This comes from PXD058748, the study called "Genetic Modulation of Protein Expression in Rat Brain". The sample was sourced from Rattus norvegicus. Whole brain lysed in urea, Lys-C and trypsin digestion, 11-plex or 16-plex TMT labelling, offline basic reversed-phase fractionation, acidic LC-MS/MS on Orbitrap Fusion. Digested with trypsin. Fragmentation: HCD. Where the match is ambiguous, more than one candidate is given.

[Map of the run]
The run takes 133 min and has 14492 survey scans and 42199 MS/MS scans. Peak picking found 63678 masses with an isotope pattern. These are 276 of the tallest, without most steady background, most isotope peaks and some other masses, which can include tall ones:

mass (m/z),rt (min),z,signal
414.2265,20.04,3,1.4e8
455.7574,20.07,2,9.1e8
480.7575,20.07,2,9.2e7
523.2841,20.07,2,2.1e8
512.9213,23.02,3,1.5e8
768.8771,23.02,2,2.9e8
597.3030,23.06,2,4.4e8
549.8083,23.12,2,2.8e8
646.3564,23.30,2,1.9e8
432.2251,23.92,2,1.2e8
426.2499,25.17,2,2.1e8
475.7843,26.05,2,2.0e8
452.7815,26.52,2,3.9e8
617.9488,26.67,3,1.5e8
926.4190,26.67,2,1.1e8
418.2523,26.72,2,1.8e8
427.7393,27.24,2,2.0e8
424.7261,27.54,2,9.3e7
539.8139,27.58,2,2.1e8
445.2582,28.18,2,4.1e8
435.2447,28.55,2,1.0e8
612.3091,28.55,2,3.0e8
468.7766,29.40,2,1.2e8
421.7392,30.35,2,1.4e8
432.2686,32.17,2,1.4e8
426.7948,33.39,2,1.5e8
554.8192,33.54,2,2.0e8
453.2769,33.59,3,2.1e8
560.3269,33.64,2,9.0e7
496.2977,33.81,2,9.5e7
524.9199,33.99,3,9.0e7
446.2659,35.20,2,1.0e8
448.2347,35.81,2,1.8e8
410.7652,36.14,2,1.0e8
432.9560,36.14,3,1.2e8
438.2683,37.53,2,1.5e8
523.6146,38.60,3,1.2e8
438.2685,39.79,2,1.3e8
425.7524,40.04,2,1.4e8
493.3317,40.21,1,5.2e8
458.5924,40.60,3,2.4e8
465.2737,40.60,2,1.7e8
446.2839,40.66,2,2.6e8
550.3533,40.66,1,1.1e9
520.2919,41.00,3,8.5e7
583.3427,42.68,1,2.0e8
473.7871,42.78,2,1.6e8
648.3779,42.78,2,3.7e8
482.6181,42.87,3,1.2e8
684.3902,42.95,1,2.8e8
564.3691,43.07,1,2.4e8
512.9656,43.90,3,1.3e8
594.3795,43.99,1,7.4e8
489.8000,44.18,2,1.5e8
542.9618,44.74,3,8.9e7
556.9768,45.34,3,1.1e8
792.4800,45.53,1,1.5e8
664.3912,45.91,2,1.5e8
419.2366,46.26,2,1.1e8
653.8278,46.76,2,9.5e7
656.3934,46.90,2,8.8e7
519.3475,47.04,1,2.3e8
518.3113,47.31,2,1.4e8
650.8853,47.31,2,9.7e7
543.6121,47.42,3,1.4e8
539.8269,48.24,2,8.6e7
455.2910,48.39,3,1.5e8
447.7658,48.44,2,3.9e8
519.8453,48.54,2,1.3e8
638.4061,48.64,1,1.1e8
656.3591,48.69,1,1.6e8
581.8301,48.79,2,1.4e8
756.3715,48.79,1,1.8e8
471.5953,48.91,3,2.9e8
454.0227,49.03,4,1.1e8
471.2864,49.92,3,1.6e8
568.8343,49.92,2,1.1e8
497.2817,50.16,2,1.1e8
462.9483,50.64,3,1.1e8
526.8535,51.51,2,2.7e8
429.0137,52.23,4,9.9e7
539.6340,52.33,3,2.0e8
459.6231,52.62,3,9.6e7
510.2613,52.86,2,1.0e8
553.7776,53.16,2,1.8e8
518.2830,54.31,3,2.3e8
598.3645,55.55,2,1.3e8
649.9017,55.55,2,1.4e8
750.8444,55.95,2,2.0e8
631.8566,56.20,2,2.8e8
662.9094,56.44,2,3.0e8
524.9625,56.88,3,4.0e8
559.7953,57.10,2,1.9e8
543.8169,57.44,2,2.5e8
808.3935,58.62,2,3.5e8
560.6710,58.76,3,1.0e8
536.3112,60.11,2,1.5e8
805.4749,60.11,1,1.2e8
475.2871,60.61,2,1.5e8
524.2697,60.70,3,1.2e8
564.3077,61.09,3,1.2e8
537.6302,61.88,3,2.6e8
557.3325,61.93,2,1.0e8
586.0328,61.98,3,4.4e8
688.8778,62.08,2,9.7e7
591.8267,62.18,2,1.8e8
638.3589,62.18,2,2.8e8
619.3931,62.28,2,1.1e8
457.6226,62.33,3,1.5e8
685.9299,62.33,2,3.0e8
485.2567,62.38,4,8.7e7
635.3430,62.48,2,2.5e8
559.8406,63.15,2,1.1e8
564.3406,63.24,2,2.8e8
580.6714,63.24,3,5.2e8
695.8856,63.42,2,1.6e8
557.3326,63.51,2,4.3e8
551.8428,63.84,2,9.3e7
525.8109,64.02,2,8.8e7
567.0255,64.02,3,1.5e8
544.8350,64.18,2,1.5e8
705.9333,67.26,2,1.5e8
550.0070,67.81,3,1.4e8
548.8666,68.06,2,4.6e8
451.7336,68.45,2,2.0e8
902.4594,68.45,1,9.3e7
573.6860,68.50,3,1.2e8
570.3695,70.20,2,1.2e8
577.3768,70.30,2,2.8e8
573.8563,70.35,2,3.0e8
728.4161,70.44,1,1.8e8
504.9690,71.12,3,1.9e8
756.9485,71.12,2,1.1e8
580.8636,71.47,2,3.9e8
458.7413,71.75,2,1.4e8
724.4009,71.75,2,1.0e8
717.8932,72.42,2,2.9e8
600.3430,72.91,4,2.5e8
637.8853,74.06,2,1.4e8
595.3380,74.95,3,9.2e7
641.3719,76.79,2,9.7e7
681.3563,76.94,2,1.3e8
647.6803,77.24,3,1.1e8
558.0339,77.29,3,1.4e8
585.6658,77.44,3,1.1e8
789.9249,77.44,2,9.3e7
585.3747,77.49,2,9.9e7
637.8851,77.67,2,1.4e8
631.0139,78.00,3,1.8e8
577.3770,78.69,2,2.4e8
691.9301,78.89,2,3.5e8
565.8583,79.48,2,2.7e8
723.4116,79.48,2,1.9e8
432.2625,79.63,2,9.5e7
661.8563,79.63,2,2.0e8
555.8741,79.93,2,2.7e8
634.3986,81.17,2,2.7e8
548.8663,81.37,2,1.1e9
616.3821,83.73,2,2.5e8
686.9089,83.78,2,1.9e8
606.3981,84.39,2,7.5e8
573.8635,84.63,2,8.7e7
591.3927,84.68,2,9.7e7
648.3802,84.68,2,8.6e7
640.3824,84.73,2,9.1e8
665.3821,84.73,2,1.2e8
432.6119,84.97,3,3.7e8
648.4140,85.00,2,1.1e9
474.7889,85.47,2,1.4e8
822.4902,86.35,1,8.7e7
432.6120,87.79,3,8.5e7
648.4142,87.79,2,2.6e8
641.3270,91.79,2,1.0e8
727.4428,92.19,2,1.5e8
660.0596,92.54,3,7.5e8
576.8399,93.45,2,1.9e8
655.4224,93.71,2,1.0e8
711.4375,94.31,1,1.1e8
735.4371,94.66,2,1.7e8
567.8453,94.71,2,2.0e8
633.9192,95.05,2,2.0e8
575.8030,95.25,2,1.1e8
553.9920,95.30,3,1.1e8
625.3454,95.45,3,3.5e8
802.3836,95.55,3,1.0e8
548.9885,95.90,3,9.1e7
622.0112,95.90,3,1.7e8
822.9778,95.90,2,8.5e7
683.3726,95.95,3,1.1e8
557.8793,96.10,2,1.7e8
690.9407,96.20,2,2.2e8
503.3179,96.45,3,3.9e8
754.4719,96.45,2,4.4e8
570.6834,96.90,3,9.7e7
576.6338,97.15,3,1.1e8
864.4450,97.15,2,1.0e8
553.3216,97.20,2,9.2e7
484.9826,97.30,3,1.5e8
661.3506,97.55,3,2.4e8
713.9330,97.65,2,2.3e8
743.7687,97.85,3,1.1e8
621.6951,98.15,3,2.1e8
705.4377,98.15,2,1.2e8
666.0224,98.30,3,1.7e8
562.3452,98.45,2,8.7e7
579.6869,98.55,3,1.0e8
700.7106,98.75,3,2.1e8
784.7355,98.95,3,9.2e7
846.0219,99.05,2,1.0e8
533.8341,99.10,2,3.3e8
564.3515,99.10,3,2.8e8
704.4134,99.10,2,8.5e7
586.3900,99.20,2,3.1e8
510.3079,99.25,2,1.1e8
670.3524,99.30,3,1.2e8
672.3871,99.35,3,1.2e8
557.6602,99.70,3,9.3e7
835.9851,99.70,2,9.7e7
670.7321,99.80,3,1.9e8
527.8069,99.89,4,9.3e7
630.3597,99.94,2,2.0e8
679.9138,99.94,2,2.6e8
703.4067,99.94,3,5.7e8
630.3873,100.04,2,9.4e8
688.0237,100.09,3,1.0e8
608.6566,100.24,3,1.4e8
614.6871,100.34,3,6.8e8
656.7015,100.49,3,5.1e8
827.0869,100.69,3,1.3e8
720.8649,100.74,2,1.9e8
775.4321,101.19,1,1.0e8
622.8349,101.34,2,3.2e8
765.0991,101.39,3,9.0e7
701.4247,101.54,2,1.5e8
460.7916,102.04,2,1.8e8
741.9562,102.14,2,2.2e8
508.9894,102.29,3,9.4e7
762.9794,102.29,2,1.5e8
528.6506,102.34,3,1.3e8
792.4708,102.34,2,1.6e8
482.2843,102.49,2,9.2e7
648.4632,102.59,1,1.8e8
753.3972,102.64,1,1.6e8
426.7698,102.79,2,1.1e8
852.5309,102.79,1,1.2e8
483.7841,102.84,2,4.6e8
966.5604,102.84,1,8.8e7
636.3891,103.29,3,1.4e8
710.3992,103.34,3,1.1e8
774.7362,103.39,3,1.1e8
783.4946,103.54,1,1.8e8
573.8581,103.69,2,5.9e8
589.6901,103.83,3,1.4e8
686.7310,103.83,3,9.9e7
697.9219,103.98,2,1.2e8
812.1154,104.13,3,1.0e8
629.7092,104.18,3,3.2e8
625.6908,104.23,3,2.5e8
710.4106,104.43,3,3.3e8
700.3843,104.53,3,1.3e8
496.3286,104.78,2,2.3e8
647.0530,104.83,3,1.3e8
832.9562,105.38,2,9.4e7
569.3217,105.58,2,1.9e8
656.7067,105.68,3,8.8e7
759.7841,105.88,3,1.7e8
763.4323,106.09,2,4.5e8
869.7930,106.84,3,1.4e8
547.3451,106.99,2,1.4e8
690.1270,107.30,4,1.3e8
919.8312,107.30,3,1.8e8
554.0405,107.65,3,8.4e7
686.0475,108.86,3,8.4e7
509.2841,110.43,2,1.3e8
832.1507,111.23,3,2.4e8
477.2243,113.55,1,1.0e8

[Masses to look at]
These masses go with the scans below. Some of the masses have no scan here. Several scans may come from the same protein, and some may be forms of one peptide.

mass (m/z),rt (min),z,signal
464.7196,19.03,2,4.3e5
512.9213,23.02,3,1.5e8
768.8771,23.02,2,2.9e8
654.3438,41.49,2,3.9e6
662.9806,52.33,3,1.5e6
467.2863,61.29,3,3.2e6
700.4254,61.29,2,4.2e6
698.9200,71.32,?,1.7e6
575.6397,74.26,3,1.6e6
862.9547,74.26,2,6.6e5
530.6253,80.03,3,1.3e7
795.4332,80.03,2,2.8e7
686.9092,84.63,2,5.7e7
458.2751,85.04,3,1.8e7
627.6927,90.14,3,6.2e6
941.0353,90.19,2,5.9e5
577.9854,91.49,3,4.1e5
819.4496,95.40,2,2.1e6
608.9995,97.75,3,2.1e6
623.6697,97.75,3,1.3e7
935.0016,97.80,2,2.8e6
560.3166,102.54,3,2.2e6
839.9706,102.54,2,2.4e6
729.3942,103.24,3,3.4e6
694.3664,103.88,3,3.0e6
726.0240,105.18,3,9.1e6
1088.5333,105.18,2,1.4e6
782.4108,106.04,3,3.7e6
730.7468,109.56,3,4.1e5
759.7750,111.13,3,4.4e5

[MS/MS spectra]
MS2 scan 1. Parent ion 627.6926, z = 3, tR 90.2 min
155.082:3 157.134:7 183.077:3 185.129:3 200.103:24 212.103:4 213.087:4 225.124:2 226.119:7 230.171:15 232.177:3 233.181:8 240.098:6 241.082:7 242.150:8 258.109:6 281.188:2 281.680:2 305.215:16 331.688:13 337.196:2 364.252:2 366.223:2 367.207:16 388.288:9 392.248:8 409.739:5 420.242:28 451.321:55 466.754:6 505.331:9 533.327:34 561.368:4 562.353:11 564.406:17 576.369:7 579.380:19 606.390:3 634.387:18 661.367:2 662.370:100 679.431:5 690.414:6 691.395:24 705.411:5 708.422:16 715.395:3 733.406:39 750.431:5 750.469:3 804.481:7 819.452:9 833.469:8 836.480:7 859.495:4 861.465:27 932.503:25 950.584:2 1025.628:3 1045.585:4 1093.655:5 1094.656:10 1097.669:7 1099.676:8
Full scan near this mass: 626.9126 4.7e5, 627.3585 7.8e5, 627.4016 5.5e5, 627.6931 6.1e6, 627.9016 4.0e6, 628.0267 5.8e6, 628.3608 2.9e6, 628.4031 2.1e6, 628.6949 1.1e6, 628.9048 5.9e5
Assigned peaks: 157.134 (internal-AL-CO) | 185.129 (internal-AL) | 200.103 (internal-AQ) | 240.098 (internal-QE-H2O) | 242.150 (internal-LQ) | 258.109 (internal-QE) | 281.680 (y2-NH3++) | 305.215 (intact tag) | 392.248 (a1) | 409.739 (y4-H2O++) | 420.242 (b1) | 451.321 (y1) | 505.331 (a2) | 533.327 (b2) | 561.368 (y2-H2O) | 562.353 (y2-NH3) | 579.380 (y2) | 662.370 (b3) | 690.414 (y3-H2O) | 691.395 (y3-NH3) | 705.411 (a4) | 708.422 (y3) | 715.395 (b4-H2O) | 733.406 (b4) | 819.452 (y4-NH3) | 833.469 (a5) | 836.480 (y4) | 861.465 (b5) | 932.503 (b6) | 1045.585 (b7)
Best match: [+304.2071]-DIEAQALQEQK[+304.2071]
Certainty: firm, 99%

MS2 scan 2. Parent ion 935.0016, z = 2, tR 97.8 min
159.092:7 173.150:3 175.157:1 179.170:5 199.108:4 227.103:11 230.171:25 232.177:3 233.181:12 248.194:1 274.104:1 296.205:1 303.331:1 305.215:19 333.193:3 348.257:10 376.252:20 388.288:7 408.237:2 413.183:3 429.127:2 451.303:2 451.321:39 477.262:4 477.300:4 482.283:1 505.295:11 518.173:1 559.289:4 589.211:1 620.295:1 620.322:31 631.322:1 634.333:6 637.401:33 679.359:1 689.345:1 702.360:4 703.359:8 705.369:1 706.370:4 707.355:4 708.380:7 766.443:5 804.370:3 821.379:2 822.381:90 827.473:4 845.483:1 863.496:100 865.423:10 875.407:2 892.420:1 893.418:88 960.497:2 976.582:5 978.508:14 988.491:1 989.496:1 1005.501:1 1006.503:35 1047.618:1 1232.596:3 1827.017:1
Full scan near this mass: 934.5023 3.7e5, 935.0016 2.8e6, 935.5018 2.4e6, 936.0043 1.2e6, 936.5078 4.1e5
Assigned peaks: 159.092 (W immonium) | 199.108 (internal-PE-CO) | 227.103 (internal-PE) | 274.104 (internal-SDA) | 305.215 (intact tag) | 348.257 (a1) | 376.252 (b1) | 413.183 (internal-PEW) | 451.321 (y1) | 477.300 (a2) | 505.295 (b2) | 620.322 (b3) | 637.401 (y2) | 679.359 (a4) | 689.345 (b4-H2O) | 707.355 (b4) | 766.443 (y3) | 804.370 (b5-H2O) | 822.381 (b5) | 845.483 (y4-H2O) | 863.496 (y4) | 865.423 (a6) | 875.407 (b6-H2O) | 893.418 (b6) | 976.582 (y5) | 978.508 (a7) | 988.491 (b7-H2O) | 989.496 (b7-H2O iso1) | 1006.503 (b7) | 1047.618 (y6) | 1232.596 (b9)
Best match: [+304.2071]-AEDSDAIPEWK[+304.2071]
Certainty: firm, 99%

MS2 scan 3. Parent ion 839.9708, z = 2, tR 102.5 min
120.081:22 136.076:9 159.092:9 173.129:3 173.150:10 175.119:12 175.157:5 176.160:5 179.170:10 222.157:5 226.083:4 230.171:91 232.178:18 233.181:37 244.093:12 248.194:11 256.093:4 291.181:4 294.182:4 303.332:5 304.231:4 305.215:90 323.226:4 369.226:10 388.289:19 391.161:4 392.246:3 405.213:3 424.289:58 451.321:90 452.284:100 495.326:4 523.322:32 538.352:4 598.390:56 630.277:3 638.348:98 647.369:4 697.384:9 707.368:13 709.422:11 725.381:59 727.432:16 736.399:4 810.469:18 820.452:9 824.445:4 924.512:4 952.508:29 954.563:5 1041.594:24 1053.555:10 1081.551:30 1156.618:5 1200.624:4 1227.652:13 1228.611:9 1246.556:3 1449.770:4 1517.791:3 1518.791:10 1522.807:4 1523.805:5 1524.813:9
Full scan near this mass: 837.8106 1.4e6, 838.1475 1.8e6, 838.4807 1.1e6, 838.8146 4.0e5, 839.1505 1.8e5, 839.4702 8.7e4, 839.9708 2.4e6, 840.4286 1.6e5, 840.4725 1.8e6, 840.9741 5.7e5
Assigned peaks: 120.081 (F immonium) | 226.083 (internal-NE-H2O) | 244.093 (internal-NE) | 305.215 (intact tag) | 391.161 (internal-NEF) | 424.289 (a1) | 451.321 (y1) | 452.284 (b1) | 495.326 (a2) | 523.322 (b2) | 598.390 (y2) | 638.348 (b3) | 697.384 (a4) | 707.368 (b4-H2O) | 709.422 (y3-H2O) | 725.381 (b4) | 727.432 (y3) | 820.452 (b5-H2O) | 824.445 (y4-NH3) | 924.512 (a6) | 952.508 (b6) | 954.563 (y5) | 1041.594 (y6) | 1053.555 (a7) | 1081.551 (b7) | 1156.618 (y7) | 1200.624 (a8) | 1227.652 (y8) | 1228.611 (b8)
Best match: [+304.2071]-FADSLNEFK[+304.2071]
Certainty: firm, 99%

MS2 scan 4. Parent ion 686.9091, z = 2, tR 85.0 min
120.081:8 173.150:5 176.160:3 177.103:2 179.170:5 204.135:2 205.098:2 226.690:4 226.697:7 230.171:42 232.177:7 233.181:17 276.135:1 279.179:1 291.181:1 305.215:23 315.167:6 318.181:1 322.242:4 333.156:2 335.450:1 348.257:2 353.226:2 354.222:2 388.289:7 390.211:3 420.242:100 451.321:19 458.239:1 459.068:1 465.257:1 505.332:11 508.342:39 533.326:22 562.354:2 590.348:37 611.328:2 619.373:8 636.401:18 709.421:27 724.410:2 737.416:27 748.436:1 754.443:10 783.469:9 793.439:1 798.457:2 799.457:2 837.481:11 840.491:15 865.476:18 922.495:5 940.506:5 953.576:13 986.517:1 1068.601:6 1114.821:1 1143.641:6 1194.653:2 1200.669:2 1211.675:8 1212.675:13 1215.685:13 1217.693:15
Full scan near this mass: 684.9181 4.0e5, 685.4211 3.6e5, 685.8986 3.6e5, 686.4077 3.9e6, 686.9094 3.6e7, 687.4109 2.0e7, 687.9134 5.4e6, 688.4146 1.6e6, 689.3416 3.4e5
Assigned peaks: 120.081 (F immonium) | 177.103 (internal-GF-CO) | 205.098 (internal-GF) | 276.135 (internal-FQ) | 305.215 (intact tag) | 318.181 (internal-LGF) | 333.156 (internal-GFQ) | 420.242 (b1) | 451.321 (y1) | 505.332 (a2) | 508.342 (y2) | 533.326 (b2) | 562.354 (a3) | 590.348 (b3) | 619.373 (y3-NH3) | 636.401 (y3) | 709.421 (a4) | 737.416 (b4) | 783.469 (y4) | 837.481 (a5) | 840.491 (y5) | 865.476 (b5) | 922.495 (b6) | 953.576 (y6)
Best match: [+304.2071]-DLGFQGK[+304.2071]
Certainty: firm, 99%

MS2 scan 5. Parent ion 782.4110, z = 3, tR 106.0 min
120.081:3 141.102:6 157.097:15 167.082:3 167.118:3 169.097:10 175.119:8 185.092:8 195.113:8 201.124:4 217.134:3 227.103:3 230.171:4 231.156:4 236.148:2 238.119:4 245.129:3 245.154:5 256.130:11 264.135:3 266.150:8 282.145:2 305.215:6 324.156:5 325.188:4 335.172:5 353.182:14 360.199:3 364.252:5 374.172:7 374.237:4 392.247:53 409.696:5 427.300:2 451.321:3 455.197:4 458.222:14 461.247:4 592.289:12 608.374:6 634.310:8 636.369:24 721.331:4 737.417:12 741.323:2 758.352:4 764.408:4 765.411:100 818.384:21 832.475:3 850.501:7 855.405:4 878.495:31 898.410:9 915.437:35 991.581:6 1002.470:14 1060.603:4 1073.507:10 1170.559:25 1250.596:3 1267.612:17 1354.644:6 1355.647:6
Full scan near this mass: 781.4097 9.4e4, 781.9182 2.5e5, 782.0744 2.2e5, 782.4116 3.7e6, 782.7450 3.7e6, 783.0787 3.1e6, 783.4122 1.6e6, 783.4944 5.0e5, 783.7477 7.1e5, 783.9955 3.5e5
Assigned peaks: 120.081 (F immonium) | 141.102 (internal-PA-CO) | 157.097 (internal-SP-CO) | 167.082 (internal-SP-H2O) | 167.118 (internal-PP-CO) | 169.097 (internal-PA) | 175.119 (y1) | 185.092 (internal-SP) | 195.113 (internal-PP) | 201.124 (internal-IS) | 217.134 (internal-PF-CO) | 227.103 (internal-PE) | 238.119 (internal-PAS-H2O) | 245.129 (internal-PF) | 256.130 (internal-PAS) | 264.135 (internal-SPP-H2O) | 266.150 (internal-PPA) | 282.145 (internal-SPP) | 305.215 (intact tag) | 324.156 (internal-PPE) | 353.182 (internal-SPPA) | 360.199 (y3) | 364.252 (a1) | 374.172 (internal-PFE) | 392.247 (b1) | 409.696 (y7++) | 455.197 (internal-PPEM) | 458.222 (y8++) | 461.247 (y4) | 592.289 (y5) | 608.374 (a3) | 634.310 (y12++) | 636.369 (b3) | 721.331 (y6) | 737.417 (a4) | 765.411 (b4) | 818.384 (y7) | 850.501 (a5) | 878.495 (b5) | 898.410 (y8-NH3) | 915.437 (y8) | 991.581 (b6) | 1002.470 (y9) | 1060.603 (b7-H2O) | 1073.507 (y10) | 1170.559 (y11) | 1250.596 (y12-NH3) | 1267.612 (y12) | 1354.644 (y13) | 1355.647 (y13 iso1)
Best match: [+304.2071]-SPFEIISPPASPPEMTGQR
Certainty: firm, 99%

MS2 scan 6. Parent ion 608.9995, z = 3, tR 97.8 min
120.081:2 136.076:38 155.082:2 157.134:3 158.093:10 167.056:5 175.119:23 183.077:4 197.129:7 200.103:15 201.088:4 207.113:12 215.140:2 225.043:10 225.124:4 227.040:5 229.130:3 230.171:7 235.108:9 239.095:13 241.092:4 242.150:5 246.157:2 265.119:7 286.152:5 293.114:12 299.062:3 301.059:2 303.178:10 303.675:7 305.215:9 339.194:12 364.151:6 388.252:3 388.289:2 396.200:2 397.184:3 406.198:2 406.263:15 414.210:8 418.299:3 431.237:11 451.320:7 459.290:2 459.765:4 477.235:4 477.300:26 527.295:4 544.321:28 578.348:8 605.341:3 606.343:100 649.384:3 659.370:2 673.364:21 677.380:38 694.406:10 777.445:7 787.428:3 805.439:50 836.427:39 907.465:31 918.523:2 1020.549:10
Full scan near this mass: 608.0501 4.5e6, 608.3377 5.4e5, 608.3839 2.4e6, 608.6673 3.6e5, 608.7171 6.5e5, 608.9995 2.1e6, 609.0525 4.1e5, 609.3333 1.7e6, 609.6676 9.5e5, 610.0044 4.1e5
Assigned peaks: 136.076 (Y immonium) | 158.093 (y1-NH3) | 175.119 (y1) | 183.077 (internal-AE-H2O) | 200.103 (internal-AQ) | 201.088 (internal-AE) | 207.113 (internal-AY-CO) | 229.130 (y2-NH3) | 235.108 (internal-AY) | 242.150 (internal-QL) | 246.157 (y2) | 265.119 (internal-YE-CO) | 286.152 (y3-NH3) | 293.114 (internal-YE) | 303.178 (y3) | 305.215 (intact tag) | 364.151 (internal-AYE) | 406.198 (internal-YEL) | 406.263 (b1) | 414.210 (y4-NH3) | 431.237 (y4) | 459.290 (b2-H2O) | 477.235 (internal-LAYE) | 477.300 (b2) | 527.295 (y5-NH3) | 544.321 (y5) | 578.348 (a3) | 606.343 (b3) | 649.384 (a4) | 659.370 (b4-H2O) | 673.364 (y6) | 677.380 (b4) | 777.445 (a5) | 787.428 (b5-H2O) | 805.439 (b5) | 836.427 (y7) | 907.465 (y8) | 918.523 (b6) | 1020.549 (y9)
Best match: [+304.2071]-TAEAQLAYELQGAR
Certainty: firm, 99%

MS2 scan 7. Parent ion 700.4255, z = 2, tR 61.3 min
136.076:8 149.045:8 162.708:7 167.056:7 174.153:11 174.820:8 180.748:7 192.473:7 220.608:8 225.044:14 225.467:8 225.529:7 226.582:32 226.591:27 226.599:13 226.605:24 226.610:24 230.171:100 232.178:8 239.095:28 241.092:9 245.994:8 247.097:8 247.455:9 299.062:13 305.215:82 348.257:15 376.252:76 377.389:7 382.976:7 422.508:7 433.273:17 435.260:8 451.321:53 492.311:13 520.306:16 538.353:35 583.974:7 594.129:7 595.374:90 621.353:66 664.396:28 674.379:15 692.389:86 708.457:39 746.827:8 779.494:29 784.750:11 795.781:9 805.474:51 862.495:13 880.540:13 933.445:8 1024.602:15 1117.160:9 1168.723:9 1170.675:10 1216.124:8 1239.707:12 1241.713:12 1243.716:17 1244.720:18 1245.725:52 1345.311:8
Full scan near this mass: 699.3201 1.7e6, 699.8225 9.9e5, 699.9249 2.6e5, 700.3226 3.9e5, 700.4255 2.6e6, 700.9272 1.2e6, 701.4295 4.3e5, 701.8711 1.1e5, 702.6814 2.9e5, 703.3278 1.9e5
Assigned peaks: 305.215 (intact tag) | 348.257 (a1) | 376.252 (b1) | 433.273 (b2) | 451.321 (y1) | 492.311 (a3) | 520.306 (b3) | 538.353 (y2) | 595.374 (y3) | 621.353 (b4) | 664.396 (a5) | 674.379 (b5-H2O) | 692.389 (b5) | 708.457 (y4) | 779.494 (y5) | 805.474 (b6) | 862.495 (b7) | 880.540 (y6) | 1024.602 (y8)
Best match: [+304.2071]-AGSTALGSK[+304.2071]
Certainty: firm, 99%

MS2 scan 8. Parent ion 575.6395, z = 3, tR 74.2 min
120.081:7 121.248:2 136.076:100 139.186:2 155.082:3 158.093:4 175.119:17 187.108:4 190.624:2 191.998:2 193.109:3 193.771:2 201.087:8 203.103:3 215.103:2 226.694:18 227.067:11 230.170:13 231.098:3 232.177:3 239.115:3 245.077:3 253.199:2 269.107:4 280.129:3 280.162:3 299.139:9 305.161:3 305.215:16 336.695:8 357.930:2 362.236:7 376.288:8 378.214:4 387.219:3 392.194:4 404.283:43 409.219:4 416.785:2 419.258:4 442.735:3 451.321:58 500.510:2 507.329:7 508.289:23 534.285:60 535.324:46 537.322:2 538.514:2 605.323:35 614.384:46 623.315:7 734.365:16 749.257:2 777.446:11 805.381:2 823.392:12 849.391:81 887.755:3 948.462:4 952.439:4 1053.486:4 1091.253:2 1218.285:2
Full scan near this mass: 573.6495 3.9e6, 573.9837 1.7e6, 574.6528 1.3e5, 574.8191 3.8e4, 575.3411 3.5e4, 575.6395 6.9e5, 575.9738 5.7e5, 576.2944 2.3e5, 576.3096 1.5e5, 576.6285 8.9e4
Assigned peaks: 136.076 (Y immonium) | 187.108 (internal-DV-CO) | 201.087 (internal-AE) | 215.103 (internal-DV) | 227.067 (internal-ED-H2O) | 245.077 (internal-ED) | 305.215 (intact tag) | 362.236 (b1) | 419.258 (b2) | 451.321 (y1) | 534.285 (b3) | 605.323 (b4) | 614.384 (y2) | 734.365 (b5) | 777.446 (y3) | 849.391 (b6) | 948.462 (b7)
Best match: [+304.2071]-GGDAEDVYYK[+304.2071]
Certainty: firm, 99%

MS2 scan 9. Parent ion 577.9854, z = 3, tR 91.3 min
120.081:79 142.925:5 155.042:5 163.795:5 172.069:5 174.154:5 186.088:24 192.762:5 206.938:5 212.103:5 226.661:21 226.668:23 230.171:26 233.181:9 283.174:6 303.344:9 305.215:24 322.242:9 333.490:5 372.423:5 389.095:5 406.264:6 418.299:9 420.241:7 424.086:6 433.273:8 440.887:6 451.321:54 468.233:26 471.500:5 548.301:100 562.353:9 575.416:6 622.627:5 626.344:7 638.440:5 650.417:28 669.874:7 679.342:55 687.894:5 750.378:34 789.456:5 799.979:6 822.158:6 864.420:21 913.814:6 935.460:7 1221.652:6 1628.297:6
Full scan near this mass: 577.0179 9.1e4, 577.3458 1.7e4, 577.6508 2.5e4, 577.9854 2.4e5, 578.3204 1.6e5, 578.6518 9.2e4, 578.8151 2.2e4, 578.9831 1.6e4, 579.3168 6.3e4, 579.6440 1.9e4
Assigned peaks: 120.081 (F immonium) | 186.088 (internal-AN) | 305.215 (intact tag) | 433.273 (b1) | 451.321 (y1) | 548.301 (b2) | 562.353 (y2-NH3) | 650.417 (y3) | 679.342 (b3) | 750.378 (b4) | 864.420 (b5) | 935.460 (b6)
Best match: [+304.2071]-QDMANAFAQK[+304.2071]
Certainty: firm, 99%

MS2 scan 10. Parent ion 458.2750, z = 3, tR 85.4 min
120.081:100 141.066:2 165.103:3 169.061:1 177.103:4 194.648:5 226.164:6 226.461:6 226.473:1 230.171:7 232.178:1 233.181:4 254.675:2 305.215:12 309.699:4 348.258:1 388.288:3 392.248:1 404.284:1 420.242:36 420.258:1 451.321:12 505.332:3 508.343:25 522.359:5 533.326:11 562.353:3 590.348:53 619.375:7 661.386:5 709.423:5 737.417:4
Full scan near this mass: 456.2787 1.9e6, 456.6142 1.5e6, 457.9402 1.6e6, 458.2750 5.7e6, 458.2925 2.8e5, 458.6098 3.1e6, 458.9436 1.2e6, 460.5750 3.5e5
The same neutral mass as scan 4, in a different charge state and at about the same time. Recurring here: scan 4's b1, b2, b3, b4, y1 and y2.
Assigned peaks: 120.081 (F immonium) | 226.164 (y1++) | 254.675 (y2++) | 305.215 (intact tag) | 392.248 (a1) | 420.242 (b1) | 451.321 (y1) | 505.332 (a2) | 508.343 (y2) | 533.326 (b2) | 562.353 (a3) | 590.348 (b3) | 619.375 (y3-NH3) | 709.423 (a4) | 737.417 (b4)
Best match: [+304.2071]-DLGFQGK[+304.2071]
Certainty: good, 95%

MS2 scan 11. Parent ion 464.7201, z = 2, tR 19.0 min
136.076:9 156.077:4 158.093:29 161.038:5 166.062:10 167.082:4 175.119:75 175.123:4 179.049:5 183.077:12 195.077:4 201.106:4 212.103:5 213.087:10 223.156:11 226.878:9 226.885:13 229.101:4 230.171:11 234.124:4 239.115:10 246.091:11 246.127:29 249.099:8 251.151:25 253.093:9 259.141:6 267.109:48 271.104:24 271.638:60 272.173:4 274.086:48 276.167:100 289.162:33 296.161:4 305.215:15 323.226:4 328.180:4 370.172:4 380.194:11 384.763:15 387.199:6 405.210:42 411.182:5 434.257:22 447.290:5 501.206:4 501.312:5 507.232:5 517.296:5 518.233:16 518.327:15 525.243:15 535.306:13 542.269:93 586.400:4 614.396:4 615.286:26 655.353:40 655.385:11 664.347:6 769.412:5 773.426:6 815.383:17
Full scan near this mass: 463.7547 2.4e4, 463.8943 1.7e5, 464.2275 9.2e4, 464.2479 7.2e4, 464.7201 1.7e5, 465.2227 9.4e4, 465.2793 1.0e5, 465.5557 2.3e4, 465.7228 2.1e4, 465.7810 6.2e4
Assigned peaks: 158.093 (y1-NH3) | 175.119 (y1) | 223.156 (internal-LH-CO) | 239.115 (internal-HE-CO) | 246.091 (a2) | 249.099 (internal-HE-H2O) | 251.151 (internal-LH) | 259.141 (y2-NH3) | 267.109 (internal-HE) | 271.638 (y4++) | 274.086 (b2) | 276.167 (y2) | 328.180 (y5++) | 380.194 (internal-LHE) | 387.199 (y3-H2O) | 405.210 (y3) | 411.182 (internal-C[+57.0215]LH) | 525.243 (y4-NH3) | 542.269 (y4) | 655.353 (y5) | 815.383 (y6)
Best match: [+42.0106]-AC[+57.0215]LHETR
Certainty: good, 95%

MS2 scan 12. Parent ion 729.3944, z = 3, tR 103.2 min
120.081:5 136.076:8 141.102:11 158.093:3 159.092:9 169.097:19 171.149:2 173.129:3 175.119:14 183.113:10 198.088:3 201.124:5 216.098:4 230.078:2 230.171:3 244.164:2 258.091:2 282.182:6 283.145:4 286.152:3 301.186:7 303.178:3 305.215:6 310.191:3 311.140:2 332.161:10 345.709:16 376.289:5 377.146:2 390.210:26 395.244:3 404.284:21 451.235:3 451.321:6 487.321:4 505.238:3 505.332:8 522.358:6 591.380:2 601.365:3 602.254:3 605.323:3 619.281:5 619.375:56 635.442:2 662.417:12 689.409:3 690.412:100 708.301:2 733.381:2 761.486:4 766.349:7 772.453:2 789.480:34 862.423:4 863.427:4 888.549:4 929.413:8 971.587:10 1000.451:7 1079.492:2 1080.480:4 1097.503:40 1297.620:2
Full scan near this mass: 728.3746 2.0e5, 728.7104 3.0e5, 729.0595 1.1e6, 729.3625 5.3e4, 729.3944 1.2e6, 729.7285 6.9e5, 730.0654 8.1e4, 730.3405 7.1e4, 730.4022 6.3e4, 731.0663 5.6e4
Assigned peaks: -
Best match: not identified

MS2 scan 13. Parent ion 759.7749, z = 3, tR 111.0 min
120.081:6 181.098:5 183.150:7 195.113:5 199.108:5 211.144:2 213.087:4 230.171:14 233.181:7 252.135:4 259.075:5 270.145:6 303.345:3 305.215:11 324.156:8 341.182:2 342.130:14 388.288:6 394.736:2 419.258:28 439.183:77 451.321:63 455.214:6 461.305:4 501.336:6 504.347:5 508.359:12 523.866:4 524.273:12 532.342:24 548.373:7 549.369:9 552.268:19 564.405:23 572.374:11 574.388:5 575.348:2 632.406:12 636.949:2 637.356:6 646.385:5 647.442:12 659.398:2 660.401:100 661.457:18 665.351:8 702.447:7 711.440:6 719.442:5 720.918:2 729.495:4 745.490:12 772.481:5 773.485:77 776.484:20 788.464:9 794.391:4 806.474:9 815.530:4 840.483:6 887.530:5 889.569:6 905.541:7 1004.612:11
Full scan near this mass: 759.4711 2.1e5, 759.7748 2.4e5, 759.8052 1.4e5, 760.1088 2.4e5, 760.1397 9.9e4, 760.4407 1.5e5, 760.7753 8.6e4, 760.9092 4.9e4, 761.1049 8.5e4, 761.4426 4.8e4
Assigned peaks: 183.150 (internal-IP-CO) | 195.113 (internal-PP) | 211.144 (internal-IP) | 305.215 (intact tag) | 324.156 (internal-PPE) | 342.130 (internal-PED) | 419.258 (b1) | 439.183 (internal-PPED) | 451.321 (y1) | 455.214 (internal-PEDL) | 504.347 (a2) | 532.342 (b2) | 552.268 (internal-PPEDL) | 564.405 (y2) | 632.406 (a3) | 647.442 (y3-CH4SO) | 660.401 (b3) | 665.351 (internal-PPEDLI) | 711.440 (y3) | 745.490 (a4) | 773.485 (b4) | 776.484 (y4-CH4SO) | 840.483 (y4) | 889.569 (y5-CH4SO)
Best match: [+304.2071]-NLQIPPEDLIEM[+15.9949]LK[+304.2071]
Certainty: firm, 99%

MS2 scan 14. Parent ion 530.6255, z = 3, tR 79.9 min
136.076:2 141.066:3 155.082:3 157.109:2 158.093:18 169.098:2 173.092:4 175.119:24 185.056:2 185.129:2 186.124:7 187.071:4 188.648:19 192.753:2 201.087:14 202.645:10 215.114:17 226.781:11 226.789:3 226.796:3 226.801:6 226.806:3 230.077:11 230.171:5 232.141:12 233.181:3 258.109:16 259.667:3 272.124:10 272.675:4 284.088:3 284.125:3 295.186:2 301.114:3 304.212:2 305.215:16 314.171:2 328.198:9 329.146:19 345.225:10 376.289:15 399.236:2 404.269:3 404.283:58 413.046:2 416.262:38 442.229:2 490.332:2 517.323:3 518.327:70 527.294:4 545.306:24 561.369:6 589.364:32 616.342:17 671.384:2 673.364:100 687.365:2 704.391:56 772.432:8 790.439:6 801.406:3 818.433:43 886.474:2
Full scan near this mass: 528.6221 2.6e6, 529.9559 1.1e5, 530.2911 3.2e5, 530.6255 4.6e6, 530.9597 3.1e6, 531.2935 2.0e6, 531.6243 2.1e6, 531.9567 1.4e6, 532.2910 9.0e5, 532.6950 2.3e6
Assigned peaks: 157.109 (y1-H2O) | 158.093 (y1-NH3) | 173.092 (internal-AE-CO) | 175.119 (y1) | 185.129 (internal-AL) | 187.071 (internal-AD) | 201.087 (internal-AE) | 215.114 (y2-NH3) | 230.077 (internal-DN) | 232.141 (y2) | 258.109 (internal-GAE) | 272.124 (internal-AEA) | 301.114 (internal-NAD) | 305.215 (intact tag) | 314.171 (internal-EAL) | 328.198 (y3-NH3) | 329.146 (internal-DNV) | 345.225 (y3) | 376.289 (a1) | 399.236 (y4-NH3) | 404.283 (b1) | 416.262 (y4) | 490.332 (a2) | 518.327 (b2) | 527.294 (y5-H2O) | 545.306 (y5) | 561.369 (a3) | 589.364 (b3) | 616.342 (y6) | 673.364 (y7) | 687.365 (b4-NH3) | 704.391 (b4) | 772.432 (y8) | 790.439 (a5) | 801.406 (b5-NH3) | 818.433 (b5) | 886.474 (y9)
Best match: [+304.2071]-VNADNVGAEALGR
Certainty: firm, 99%

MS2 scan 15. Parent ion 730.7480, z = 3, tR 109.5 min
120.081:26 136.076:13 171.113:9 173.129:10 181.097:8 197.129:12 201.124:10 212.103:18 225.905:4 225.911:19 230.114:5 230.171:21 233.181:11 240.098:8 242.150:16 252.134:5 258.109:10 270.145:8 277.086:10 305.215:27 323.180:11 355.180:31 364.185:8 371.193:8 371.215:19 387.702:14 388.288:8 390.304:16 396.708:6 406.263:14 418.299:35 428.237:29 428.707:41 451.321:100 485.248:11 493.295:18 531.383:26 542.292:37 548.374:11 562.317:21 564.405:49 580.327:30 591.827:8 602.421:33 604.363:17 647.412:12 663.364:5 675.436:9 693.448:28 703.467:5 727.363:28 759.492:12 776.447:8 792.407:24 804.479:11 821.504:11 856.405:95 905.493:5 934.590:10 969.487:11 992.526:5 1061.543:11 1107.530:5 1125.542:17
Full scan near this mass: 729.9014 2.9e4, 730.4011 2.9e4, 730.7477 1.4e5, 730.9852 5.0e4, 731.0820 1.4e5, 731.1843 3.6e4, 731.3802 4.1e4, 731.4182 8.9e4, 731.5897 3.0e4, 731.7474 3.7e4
Assigned peaks: 305.215 (intact tag) | 371.193 (internal-LQE) | 406.263 (b1) | 451.321 (y1) | 493.295 (b2) | 562.317 (b3-H2O) | 564.405 (y2) | 580.327 (b3) | 663.364 (b4-CH4SO) | 675.436 (y3-H2O) | 693.448 (y3) | 727.363 (b4) | 792.407 (b5-CH4SO) | 804.479 (y4-NH3) | 821.504 (y4) | 856.405 (b5) | 905.493 (b6-CH4SO) | 934.590 (y5) | 969.487 (b6) | 992.526 (b7-CH4SO) | 1125.542 (b8-H2O)
Best match: [+304.2071]-TSSM[+15.9949]EISSILQELK[+304.2071]
Certainty: firm, 99%

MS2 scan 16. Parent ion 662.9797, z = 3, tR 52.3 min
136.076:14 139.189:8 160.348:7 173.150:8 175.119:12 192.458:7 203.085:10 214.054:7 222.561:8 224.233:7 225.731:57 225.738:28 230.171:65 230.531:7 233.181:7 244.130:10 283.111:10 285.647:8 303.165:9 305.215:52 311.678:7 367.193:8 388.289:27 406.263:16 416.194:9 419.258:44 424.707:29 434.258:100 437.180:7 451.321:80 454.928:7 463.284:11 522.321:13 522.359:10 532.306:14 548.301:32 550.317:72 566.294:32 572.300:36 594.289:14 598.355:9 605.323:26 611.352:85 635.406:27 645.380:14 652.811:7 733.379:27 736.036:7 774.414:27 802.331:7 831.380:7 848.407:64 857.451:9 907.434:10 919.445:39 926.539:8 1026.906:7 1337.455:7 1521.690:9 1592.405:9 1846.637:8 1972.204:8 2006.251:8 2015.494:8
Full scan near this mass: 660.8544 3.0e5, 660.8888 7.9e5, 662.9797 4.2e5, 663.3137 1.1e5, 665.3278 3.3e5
Assigned peaks: 136.076 (Y immonium) | 305.215 (intact tag) | 419.258 (b1) | 451.321 (y1) | 548.301 (b2) | 605.323 (b3) | 611.352 (y2) | 733.379 (b4) | 774.414 (y3) | 831.380 (b5-NH3) | 848.407 (b5) | 857.451 (y4-CH4SO) | 919.445 (b6)
Best match: [+304.2071]-NEGQDAM[+15.9949]M[+15.9949]YC[+57.0215]K[+304.2071]
Certainty: firm, 99%

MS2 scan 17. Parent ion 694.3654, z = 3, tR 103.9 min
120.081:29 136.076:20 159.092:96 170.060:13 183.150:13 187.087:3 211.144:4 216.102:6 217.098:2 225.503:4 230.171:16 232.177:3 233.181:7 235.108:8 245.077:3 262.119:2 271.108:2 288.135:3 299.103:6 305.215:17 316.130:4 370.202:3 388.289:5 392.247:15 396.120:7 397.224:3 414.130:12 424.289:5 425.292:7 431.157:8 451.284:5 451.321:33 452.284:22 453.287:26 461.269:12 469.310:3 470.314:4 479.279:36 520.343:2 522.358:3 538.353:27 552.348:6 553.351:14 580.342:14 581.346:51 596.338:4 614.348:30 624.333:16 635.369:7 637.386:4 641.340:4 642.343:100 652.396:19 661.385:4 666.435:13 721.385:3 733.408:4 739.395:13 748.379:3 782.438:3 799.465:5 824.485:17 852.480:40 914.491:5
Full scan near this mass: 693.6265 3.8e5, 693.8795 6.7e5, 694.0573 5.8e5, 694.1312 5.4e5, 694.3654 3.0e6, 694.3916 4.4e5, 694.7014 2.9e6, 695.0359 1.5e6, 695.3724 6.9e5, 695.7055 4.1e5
Assigned peaks: 120.081 (F immonium) | 136.076 (Y immonium) | 159.092 (W immonium) | 183.150 (internal-PI-CO) | 211.144 (internal-PI) | 245.077 (internal-ED) | 262.119 (internal-FN) | 288.135 (internal-WE-CO) | 305.215 (intact tag) | 316.130 (internal-WE) | 392.247 (b1) | 397.224 (internal-PIW) | 431.157 (internal-WED) | 451.284 (a2) | 451.321 (y1) | 461.269 (b2-H2O) | 479.279 (b2) | 520.343 (y2-H2O) | 538.353 (y2) | 614.348 (a3) | 624.333 (b3-H2O) | 635.369 (y3-NH3) | 642.343 (b3) | 652.396 (y3) | 721.385 (b4-H2O) | 739.395 (b4) | 782.438 (y4-NH3) | 799.465 (y4) | 824.485 (a5) | 852.480 (b5) | 914.491 (y5)
Best match: [+304.2071]-SSYPIWEDFNSK[+304.2071]
Certainty: firm, 99%

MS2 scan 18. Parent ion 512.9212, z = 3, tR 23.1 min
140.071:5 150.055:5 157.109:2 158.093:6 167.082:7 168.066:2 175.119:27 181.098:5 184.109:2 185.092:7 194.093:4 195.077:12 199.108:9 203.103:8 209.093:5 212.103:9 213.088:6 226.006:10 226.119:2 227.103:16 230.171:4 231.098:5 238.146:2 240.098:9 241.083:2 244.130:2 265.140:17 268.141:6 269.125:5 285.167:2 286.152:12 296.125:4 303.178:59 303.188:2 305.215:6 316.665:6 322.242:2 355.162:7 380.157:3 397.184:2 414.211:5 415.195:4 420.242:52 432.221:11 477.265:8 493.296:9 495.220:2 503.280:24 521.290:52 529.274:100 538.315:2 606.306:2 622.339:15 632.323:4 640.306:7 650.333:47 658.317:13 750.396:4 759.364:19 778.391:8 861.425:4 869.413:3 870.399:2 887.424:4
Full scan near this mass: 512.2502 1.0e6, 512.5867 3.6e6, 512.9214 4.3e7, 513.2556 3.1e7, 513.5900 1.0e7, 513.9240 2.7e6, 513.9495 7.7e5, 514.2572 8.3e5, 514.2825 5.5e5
Assigned peaks: 157.109 (y1-H2O) | 158.093 (y1-NH3) | 175.119 (y1) | 199.108 (internal-EP-CO) | 203.103 (internal-TE-CO) | 209.093 (internal-EP-H2O) | 213.088 (internal-TE-H2O) | 227.103 (internal-EP) | 231.098 (internal-TE) | 265.140 (y4++) | 285.167 (y2-H2O) | 286.152 (y2-NH3) | 303.178 (y2) | 305.215 (intact tag) | 355.162 (internal-PEQ) | 414.211 (y3-H2O) | 415.195 (y3-NH3) | 420.242 (b1) | 432.221 (y3) | 493.296 (a2) | 503.280 (b2-H2O) | 521.290 (b2) | 529.274 (y4) | 622.339 (a3) | 632.323 (b3-H2O) | 640.306 (y5-H2O) | 650.333 (b3) | 658.317 (y5) | 750.396 (a4) | 759.364 (y6) | 778.391 (b4) | 861.425 (b5-H2O) | 869.413 (y7-H2O) | 870.399 (y7-NH3) | 887.424 (y7)
Best match: [+304.2071]-DTEQTEPEQR
Certainty: firm, 99%

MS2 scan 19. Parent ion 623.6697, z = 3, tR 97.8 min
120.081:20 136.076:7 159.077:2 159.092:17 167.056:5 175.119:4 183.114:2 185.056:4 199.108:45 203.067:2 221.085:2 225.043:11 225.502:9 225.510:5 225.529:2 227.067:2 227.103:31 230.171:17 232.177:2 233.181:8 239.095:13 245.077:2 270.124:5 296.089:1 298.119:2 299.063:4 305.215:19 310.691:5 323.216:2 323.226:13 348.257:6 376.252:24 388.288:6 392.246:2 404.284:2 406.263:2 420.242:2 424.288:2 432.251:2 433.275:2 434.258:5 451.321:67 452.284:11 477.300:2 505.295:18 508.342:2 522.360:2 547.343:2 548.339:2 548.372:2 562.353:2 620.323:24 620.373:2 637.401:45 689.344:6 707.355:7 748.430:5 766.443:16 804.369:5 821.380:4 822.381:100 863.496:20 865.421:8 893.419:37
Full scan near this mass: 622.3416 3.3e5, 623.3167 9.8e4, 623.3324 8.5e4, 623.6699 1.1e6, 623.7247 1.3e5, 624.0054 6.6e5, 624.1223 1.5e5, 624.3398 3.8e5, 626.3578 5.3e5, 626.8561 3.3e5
The same neutral mass as scan 2, at another charge and at about the same time. Shared peaks include that scan's b3, b4, b5, b6, y1, y2, y3 and y4.
Assigned peaks: 159.092 (W immonium) | 185.056 (internal-DS-H2O) | 199.108 (internal-PE-CO) | 203.067 (internal-DS) | 227.067 (internal-ED-H2O) | 227.103 (internal-PE) | 245.077 (internal-ED) | 305.215 (intact tag) | 310.691 (y2-NH3++) | 348.257 (a1) | 376.252 (b1) | 432.251 (y4++) | 451.321 (y1) | 477.300 (a2) | 505.295 (b2) | 620.323 (b3) | 620.373 (y2-NH3) | 637.401 (y2) | 689.344 (b4-H2O) | 707.355 (b4) | 748.430 (y3-H2O) | 766.443 (y3) | 804.369 (b5-H2O) | 822.381 (b5) | 863.496 (y4) | 865.421 (a6) | 893.419 (b6)
Best match: [+304.2071]-AEDSDAIPEWK[+304.2071]
Certainty: firm, 99%

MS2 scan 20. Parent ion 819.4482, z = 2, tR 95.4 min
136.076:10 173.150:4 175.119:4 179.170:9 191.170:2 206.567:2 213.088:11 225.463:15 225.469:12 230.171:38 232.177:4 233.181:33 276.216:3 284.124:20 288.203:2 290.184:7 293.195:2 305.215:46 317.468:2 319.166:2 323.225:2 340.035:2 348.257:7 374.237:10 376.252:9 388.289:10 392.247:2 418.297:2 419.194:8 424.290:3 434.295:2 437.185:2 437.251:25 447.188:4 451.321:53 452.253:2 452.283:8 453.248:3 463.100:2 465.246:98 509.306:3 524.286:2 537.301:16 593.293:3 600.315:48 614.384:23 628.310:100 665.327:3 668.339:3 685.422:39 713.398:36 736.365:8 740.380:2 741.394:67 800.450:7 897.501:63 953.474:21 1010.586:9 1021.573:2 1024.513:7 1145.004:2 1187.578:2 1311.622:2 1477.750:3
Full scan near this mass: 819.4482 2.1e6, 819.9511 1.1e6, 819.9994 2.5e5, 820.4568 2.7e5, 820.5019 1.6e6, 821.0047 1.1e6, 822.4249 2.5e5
Assigned peaks: 136.076 (Y immonium) | 213.088 (internal-PD) | 284.124 (internal-PDA) | 305.215 (intact tag) | 434.295 (y1-NH3) | 437.251 (a1) | 447.188 (internal-PDAY) | 451.321 (y1) | 465.246 (b1) | 600.315 (a2) | 614.384 (y2) | 628.310 (b2) | 685.422 (y3) | 713.398 (a3) | 741.394 (b3) | 800.450 (y4) | 897.501 (y5) | 953.474 (b5) | 1010.586 (y6) | 1024.513 (b6) | 1187.578 (b7)
Best match: [+304.2071]-C[+57.0215]YLPDAYK[+304.2071]
Certainty: firm, 99%

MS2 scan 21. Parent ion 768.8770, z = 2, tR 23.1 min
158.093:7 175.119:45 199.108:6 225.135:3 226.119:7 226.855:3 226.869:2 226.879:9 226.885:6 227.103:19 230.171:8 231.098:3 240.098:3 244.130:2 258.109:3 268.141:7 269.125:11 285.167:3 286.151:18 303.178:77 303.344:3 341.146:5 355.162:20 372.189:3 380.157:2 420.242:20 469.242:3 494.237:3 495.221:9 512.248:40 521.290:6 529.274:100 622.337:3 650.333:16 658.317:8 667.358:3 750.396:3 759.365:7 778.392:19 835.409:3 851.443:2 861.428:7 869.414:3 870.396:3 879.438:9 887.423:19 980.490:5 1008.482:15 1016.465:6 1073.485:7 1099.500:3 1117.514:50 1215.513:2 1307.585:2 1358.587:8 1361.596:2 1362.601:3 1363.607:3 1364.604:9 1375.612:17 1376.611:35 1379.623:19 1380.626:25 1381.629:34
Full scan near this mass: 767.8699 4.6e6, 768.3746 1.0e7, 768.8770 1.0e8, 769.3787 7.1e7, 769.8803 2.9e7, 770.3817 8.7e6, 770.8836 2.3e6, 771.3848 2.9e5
Same neutral mass as scan 18, at another charge and at about the same time. Recurring here: that scan's b3, b4, y1, y2, y4, y5, y6 and y7.
Assigned peaks: 158.093 (y1-NH3) | 175.119 (y1) | 199.108 (internal-EP-CO) | 227.103 (internal-EP) | 231.098 (internal-TE) | 240.098 (internal-EQ-H2O) | 258.109 (internal-EQ) | 285.167 (y2-H2O) | 286.151 (y2-NH3) | 303.178 (y2) | 355.162 (internal-PEQ) | 420.242 (b1) | 512.248 (y4-NH3) | 521.290 (b2) | 529.274 (y4) | 622.337 (a3) | 650.333 (b3) | 658.317 (y5) | 750.396 (a4) | 759.365 (y6) | 778.392 (b4) | 851.443 (a5) | 861.428 (b5-H2O) | 869.414 (y7-H2O) | 870.396 (y7-NH3) | 879.438 (b5) | 887.423 (y7) | 980.490 (a6) | 1008.482 (b6) | 1016.465 (y8) | 1099.500 (y9-H2O) | 1117.514 (y9)
Best match: [+304.2071]-DTEQTEPEQR
Certainty: firm, 99%

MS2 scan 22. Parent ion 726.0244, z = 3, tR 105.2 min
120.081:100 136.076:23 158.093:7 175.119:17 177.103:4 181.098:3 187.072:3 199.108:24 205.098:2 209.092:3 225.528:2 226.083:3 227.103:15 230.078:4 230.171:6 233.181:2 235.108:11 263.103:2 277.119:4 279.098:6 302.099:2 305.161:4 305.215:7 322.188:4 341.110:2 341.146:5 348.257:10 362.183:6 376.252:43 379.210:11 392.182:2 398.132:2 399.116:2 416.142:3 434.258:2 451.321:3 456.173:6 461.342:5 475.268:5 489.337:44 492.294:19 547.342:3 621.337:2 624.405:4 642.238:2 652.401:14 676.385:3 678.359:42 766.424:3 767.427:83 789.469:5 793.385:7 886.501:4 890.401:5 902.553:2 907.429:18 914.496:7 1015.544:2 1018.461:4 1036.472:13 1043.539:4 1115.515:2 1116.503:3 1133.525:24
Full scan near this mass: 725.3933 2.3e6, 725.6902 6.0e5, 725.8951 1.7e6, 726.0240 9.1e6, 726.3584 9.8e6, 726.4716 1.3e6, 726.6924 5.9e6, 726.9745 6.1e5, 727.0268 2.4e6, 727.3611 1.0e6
Assigned peaks: 120.081 (F immonium) | 136.076 (Y immonium) | 158.093 (y1-NH3) | 175.119 (y1) | 177.103 (internal-GF-CO) | 187.072 (internal-GE) | 199.108 (internal-EP-CO) | 205.098 (internal-GF) | 209.092 (internal-EP-H2O) | 227.103 (internal-EP) | 230.078 (internal-ND) | 235.108 (internal-DF-CO) | 263.103 (internal-DF) | 277.119 (internal-FE) | 279.098 (internal-YD) | 302.099 (internal-DGE) | 305.161 (y2-NH3) | 305.215 (intact tag) | 322.188 (y2) | 341.146 (internal-PEN) | 348.257 (a1) | 362.183 (y3-NH3) | 376.252 (b1) | 379.210 (y3) | 392.182 (internal-LYD) | 416.142 (internal-ENDG) | 456.173 (internal-PEND) | 461.342 (a2) | 475.268 (y4-NH3) | 489.337 (b2) | 492.294 (y4) | 621.337 (y5) | 624.405 (a3) | 642.238 (internal-PENDGE) | 652.401 (b3) | 678.359 (y6) | 767.427 (b4) | 793.385 (y7) | 886.501 (a5) | 890.401 (y8-NH3) | 907.429 (y8) | 914.496 (b5) | 1015.544 (a6) | 1018.461 (y9-H2O) | 1036.472 (y9) | 1043.539 (b6) | 1115.515 (y10-H2O) | 1116.503 (y10-NH3) | 1133.525 (y10)
Best match: [+304.2071]-ALYDFEPENDGELGFR
Certainty: firm, 99%

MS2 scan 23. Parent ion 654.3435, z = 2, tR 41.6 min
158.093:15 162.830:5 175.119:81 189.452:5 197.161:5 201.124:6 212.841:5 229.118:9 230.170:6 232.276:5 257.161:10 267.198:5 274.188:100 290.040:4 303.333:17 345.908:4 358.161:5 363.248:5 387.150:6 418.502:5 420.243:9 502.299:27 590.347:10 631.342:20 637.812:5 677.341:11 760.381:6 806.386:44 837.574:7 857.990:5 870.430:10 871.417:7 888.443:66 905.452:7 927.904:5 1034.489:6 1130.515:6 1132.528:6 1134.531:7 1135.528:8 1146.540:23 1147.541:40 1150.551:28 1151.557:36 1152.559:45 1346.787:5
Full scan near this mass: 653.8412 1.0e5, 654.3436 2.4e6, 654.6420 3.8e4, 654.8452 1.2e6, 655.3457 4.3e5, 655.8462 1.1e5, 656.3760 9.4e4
Assigned peaks: 158.093 (y1-NH3) | 175.119 (y1) | 201.124 (internal-EV-CO) | 229.118 (internal-EV) | 257.161 (y2-NH3) | 274.188 (y2) | 358.161 (internal-EEV) | 387.150 (internal-QEE) | 420.243 (b1) | 502.299 (y4) | 631.342 (y5) | 677.341 (b3) | 760.381 (y6) | 806.386 (b4) | 870.430 (y7-H2O) | 871.417 (y7-NH3) | 888.443 (y7) | 905.452 (b5) | 1034.489 (b6)
Best match: [+304.2071]-DQEEVEVR
Certainty: firm, 99%

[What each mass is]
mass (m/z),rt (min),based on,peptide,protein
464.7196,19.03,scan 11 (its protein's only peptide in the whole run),[+42.0106]-AC[+57.0215]LHETR,Map3k12 (rests on one peptide)
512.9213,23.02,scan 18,[+304.2071]-DTEQTEPEQR,Map1a
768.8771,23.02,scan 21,[+304.2071]-DTEQTEPEQR,Map1a
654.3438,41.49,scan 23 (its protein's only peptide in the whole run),[+304.2071]-DQEEVEVR,Jcad (rests on one peptide)
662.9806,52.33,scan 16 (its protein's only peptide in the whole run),[+304.2071]-NEGQDAM[+15.9949]M[+15.9949]YC[+57.0215]K[+304.2071],Nptn (rests on one peptide)
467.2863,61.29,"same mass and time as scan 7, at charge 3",[+304.2071]-AGSTALGSK[+304.2071],Map1a
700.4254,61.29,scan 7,[+304.2071]-AGSTALGSK[+304.2071],Map1a
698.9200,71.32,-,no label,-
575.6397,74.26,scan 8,[+304.2071]-GGDAEDVYYK[+304.2071],Adgrl3
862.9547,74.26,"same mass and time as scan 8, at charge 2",[+304.2071]-GGDAEDVYYK[+304.2071],Adgrl3
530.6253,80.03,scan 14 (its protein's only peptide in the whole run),[+304.2071]-VNADNVGAEALGR,Hemoglobin subunit beta-2 (P11517) (or a close relative) (rests on one peptide)
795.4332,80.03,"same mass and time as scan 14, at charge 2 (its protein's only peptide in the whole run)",[+304.2071]-VNADNVGAEALGR,Hemoglobin subunit beta-2 (P11517) (or a close relative) (rests on one peptide)
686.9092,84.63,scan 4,[+304.2071]-DLGFQGK[+304.2071],Map1a
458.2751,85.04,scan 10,[+304.2071]-DLGFQGK[+304.2071],Map1a
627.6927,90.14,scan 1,[+304.2071]-DIEAQALQEQK[+304.2071],Ank1
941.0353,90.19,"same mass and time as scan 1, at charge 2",[+304.2071]-DIEAQALQEQK[+304.2071],Ank1
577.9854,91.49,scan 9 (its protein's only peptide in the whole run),[+304.2071]-QDMANAFAQK[+304.2071],Elmo2 (rests on one peptide)
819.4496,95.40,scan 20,[+304.2071]-C[+57.0215]YLPDAYK[+304.2071],Adgrl3
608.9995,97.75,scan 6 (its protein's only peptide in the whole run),[+304.2071]-TAEAQLAYELQGAR,Flot2 (rests on one peptide)
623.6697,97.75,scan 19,[+304.2071]-AEDSDAIPEWK[+304.2071],Ank1
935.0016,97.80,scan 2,[+304.2071]-AEDSDAIPEWK[+304.2071],Ank1
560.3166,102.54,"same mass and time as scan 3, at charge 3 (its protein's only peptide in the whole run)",[+304.2071]-FADSLNEFK[+304.2071],Arhgap26 (rests on one peptide)
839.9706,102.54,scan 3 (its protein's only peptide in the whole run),[+304.2071]-FADSLNEFK[+304.2071],Arhgap26 (rests on one peptide)
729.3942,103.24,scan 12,no label,-
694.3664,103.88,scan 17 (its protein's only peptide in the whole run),[+304.2071]-SSYPIWEDFNSK[+304.2071],Mtss2 (rests on one peptide)
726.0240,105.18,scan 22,[+304.2071]-ALYDFEPENDGELGFR,Sh3gl1
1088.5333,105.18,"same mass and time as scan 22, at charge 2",[+304.2071]-ALYDFEPENDGELGFR,Sh3gl1
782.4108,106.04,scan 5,[+304.2071]-SPFEIISPPASPPEMTGQR,Map1a
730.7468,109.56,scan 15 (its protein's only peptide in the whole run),[+304.2071]-TSSM[+15.9949]EISSILQELK[+304.2071],Cep170 (rests on one peptide)
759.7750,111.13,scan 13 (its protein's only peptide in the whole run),[+304.2071]-NLQIPPEDLIEM[+15.9949]LK[+304.2071],Scg2 (rests on one peptide)

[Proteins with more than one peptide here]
- Scans 1, 2 and 19: 2 peptides of Ankyrin 1 (Ank1, A0A8I5ZJ94). These scans cover residues 13-23 and 1631-1641 of its 1908 residues.
- Scans 4, 5, 7, 10, 18 and 21: 4 peptides of Microtubule-associated protein 1A (Map1a, P34926). These scans cover residues 701-707, 1757-1775, 1911-1920 and 2647-2655 of its 2774 residues.
- Scans 8 and 20: 2 peptides of Adhesion G protein-coupled receptor L3 (Adgrl3, Q9Z173). These scans cover residues 146-153 and 1488-1497 of its 1550 residues.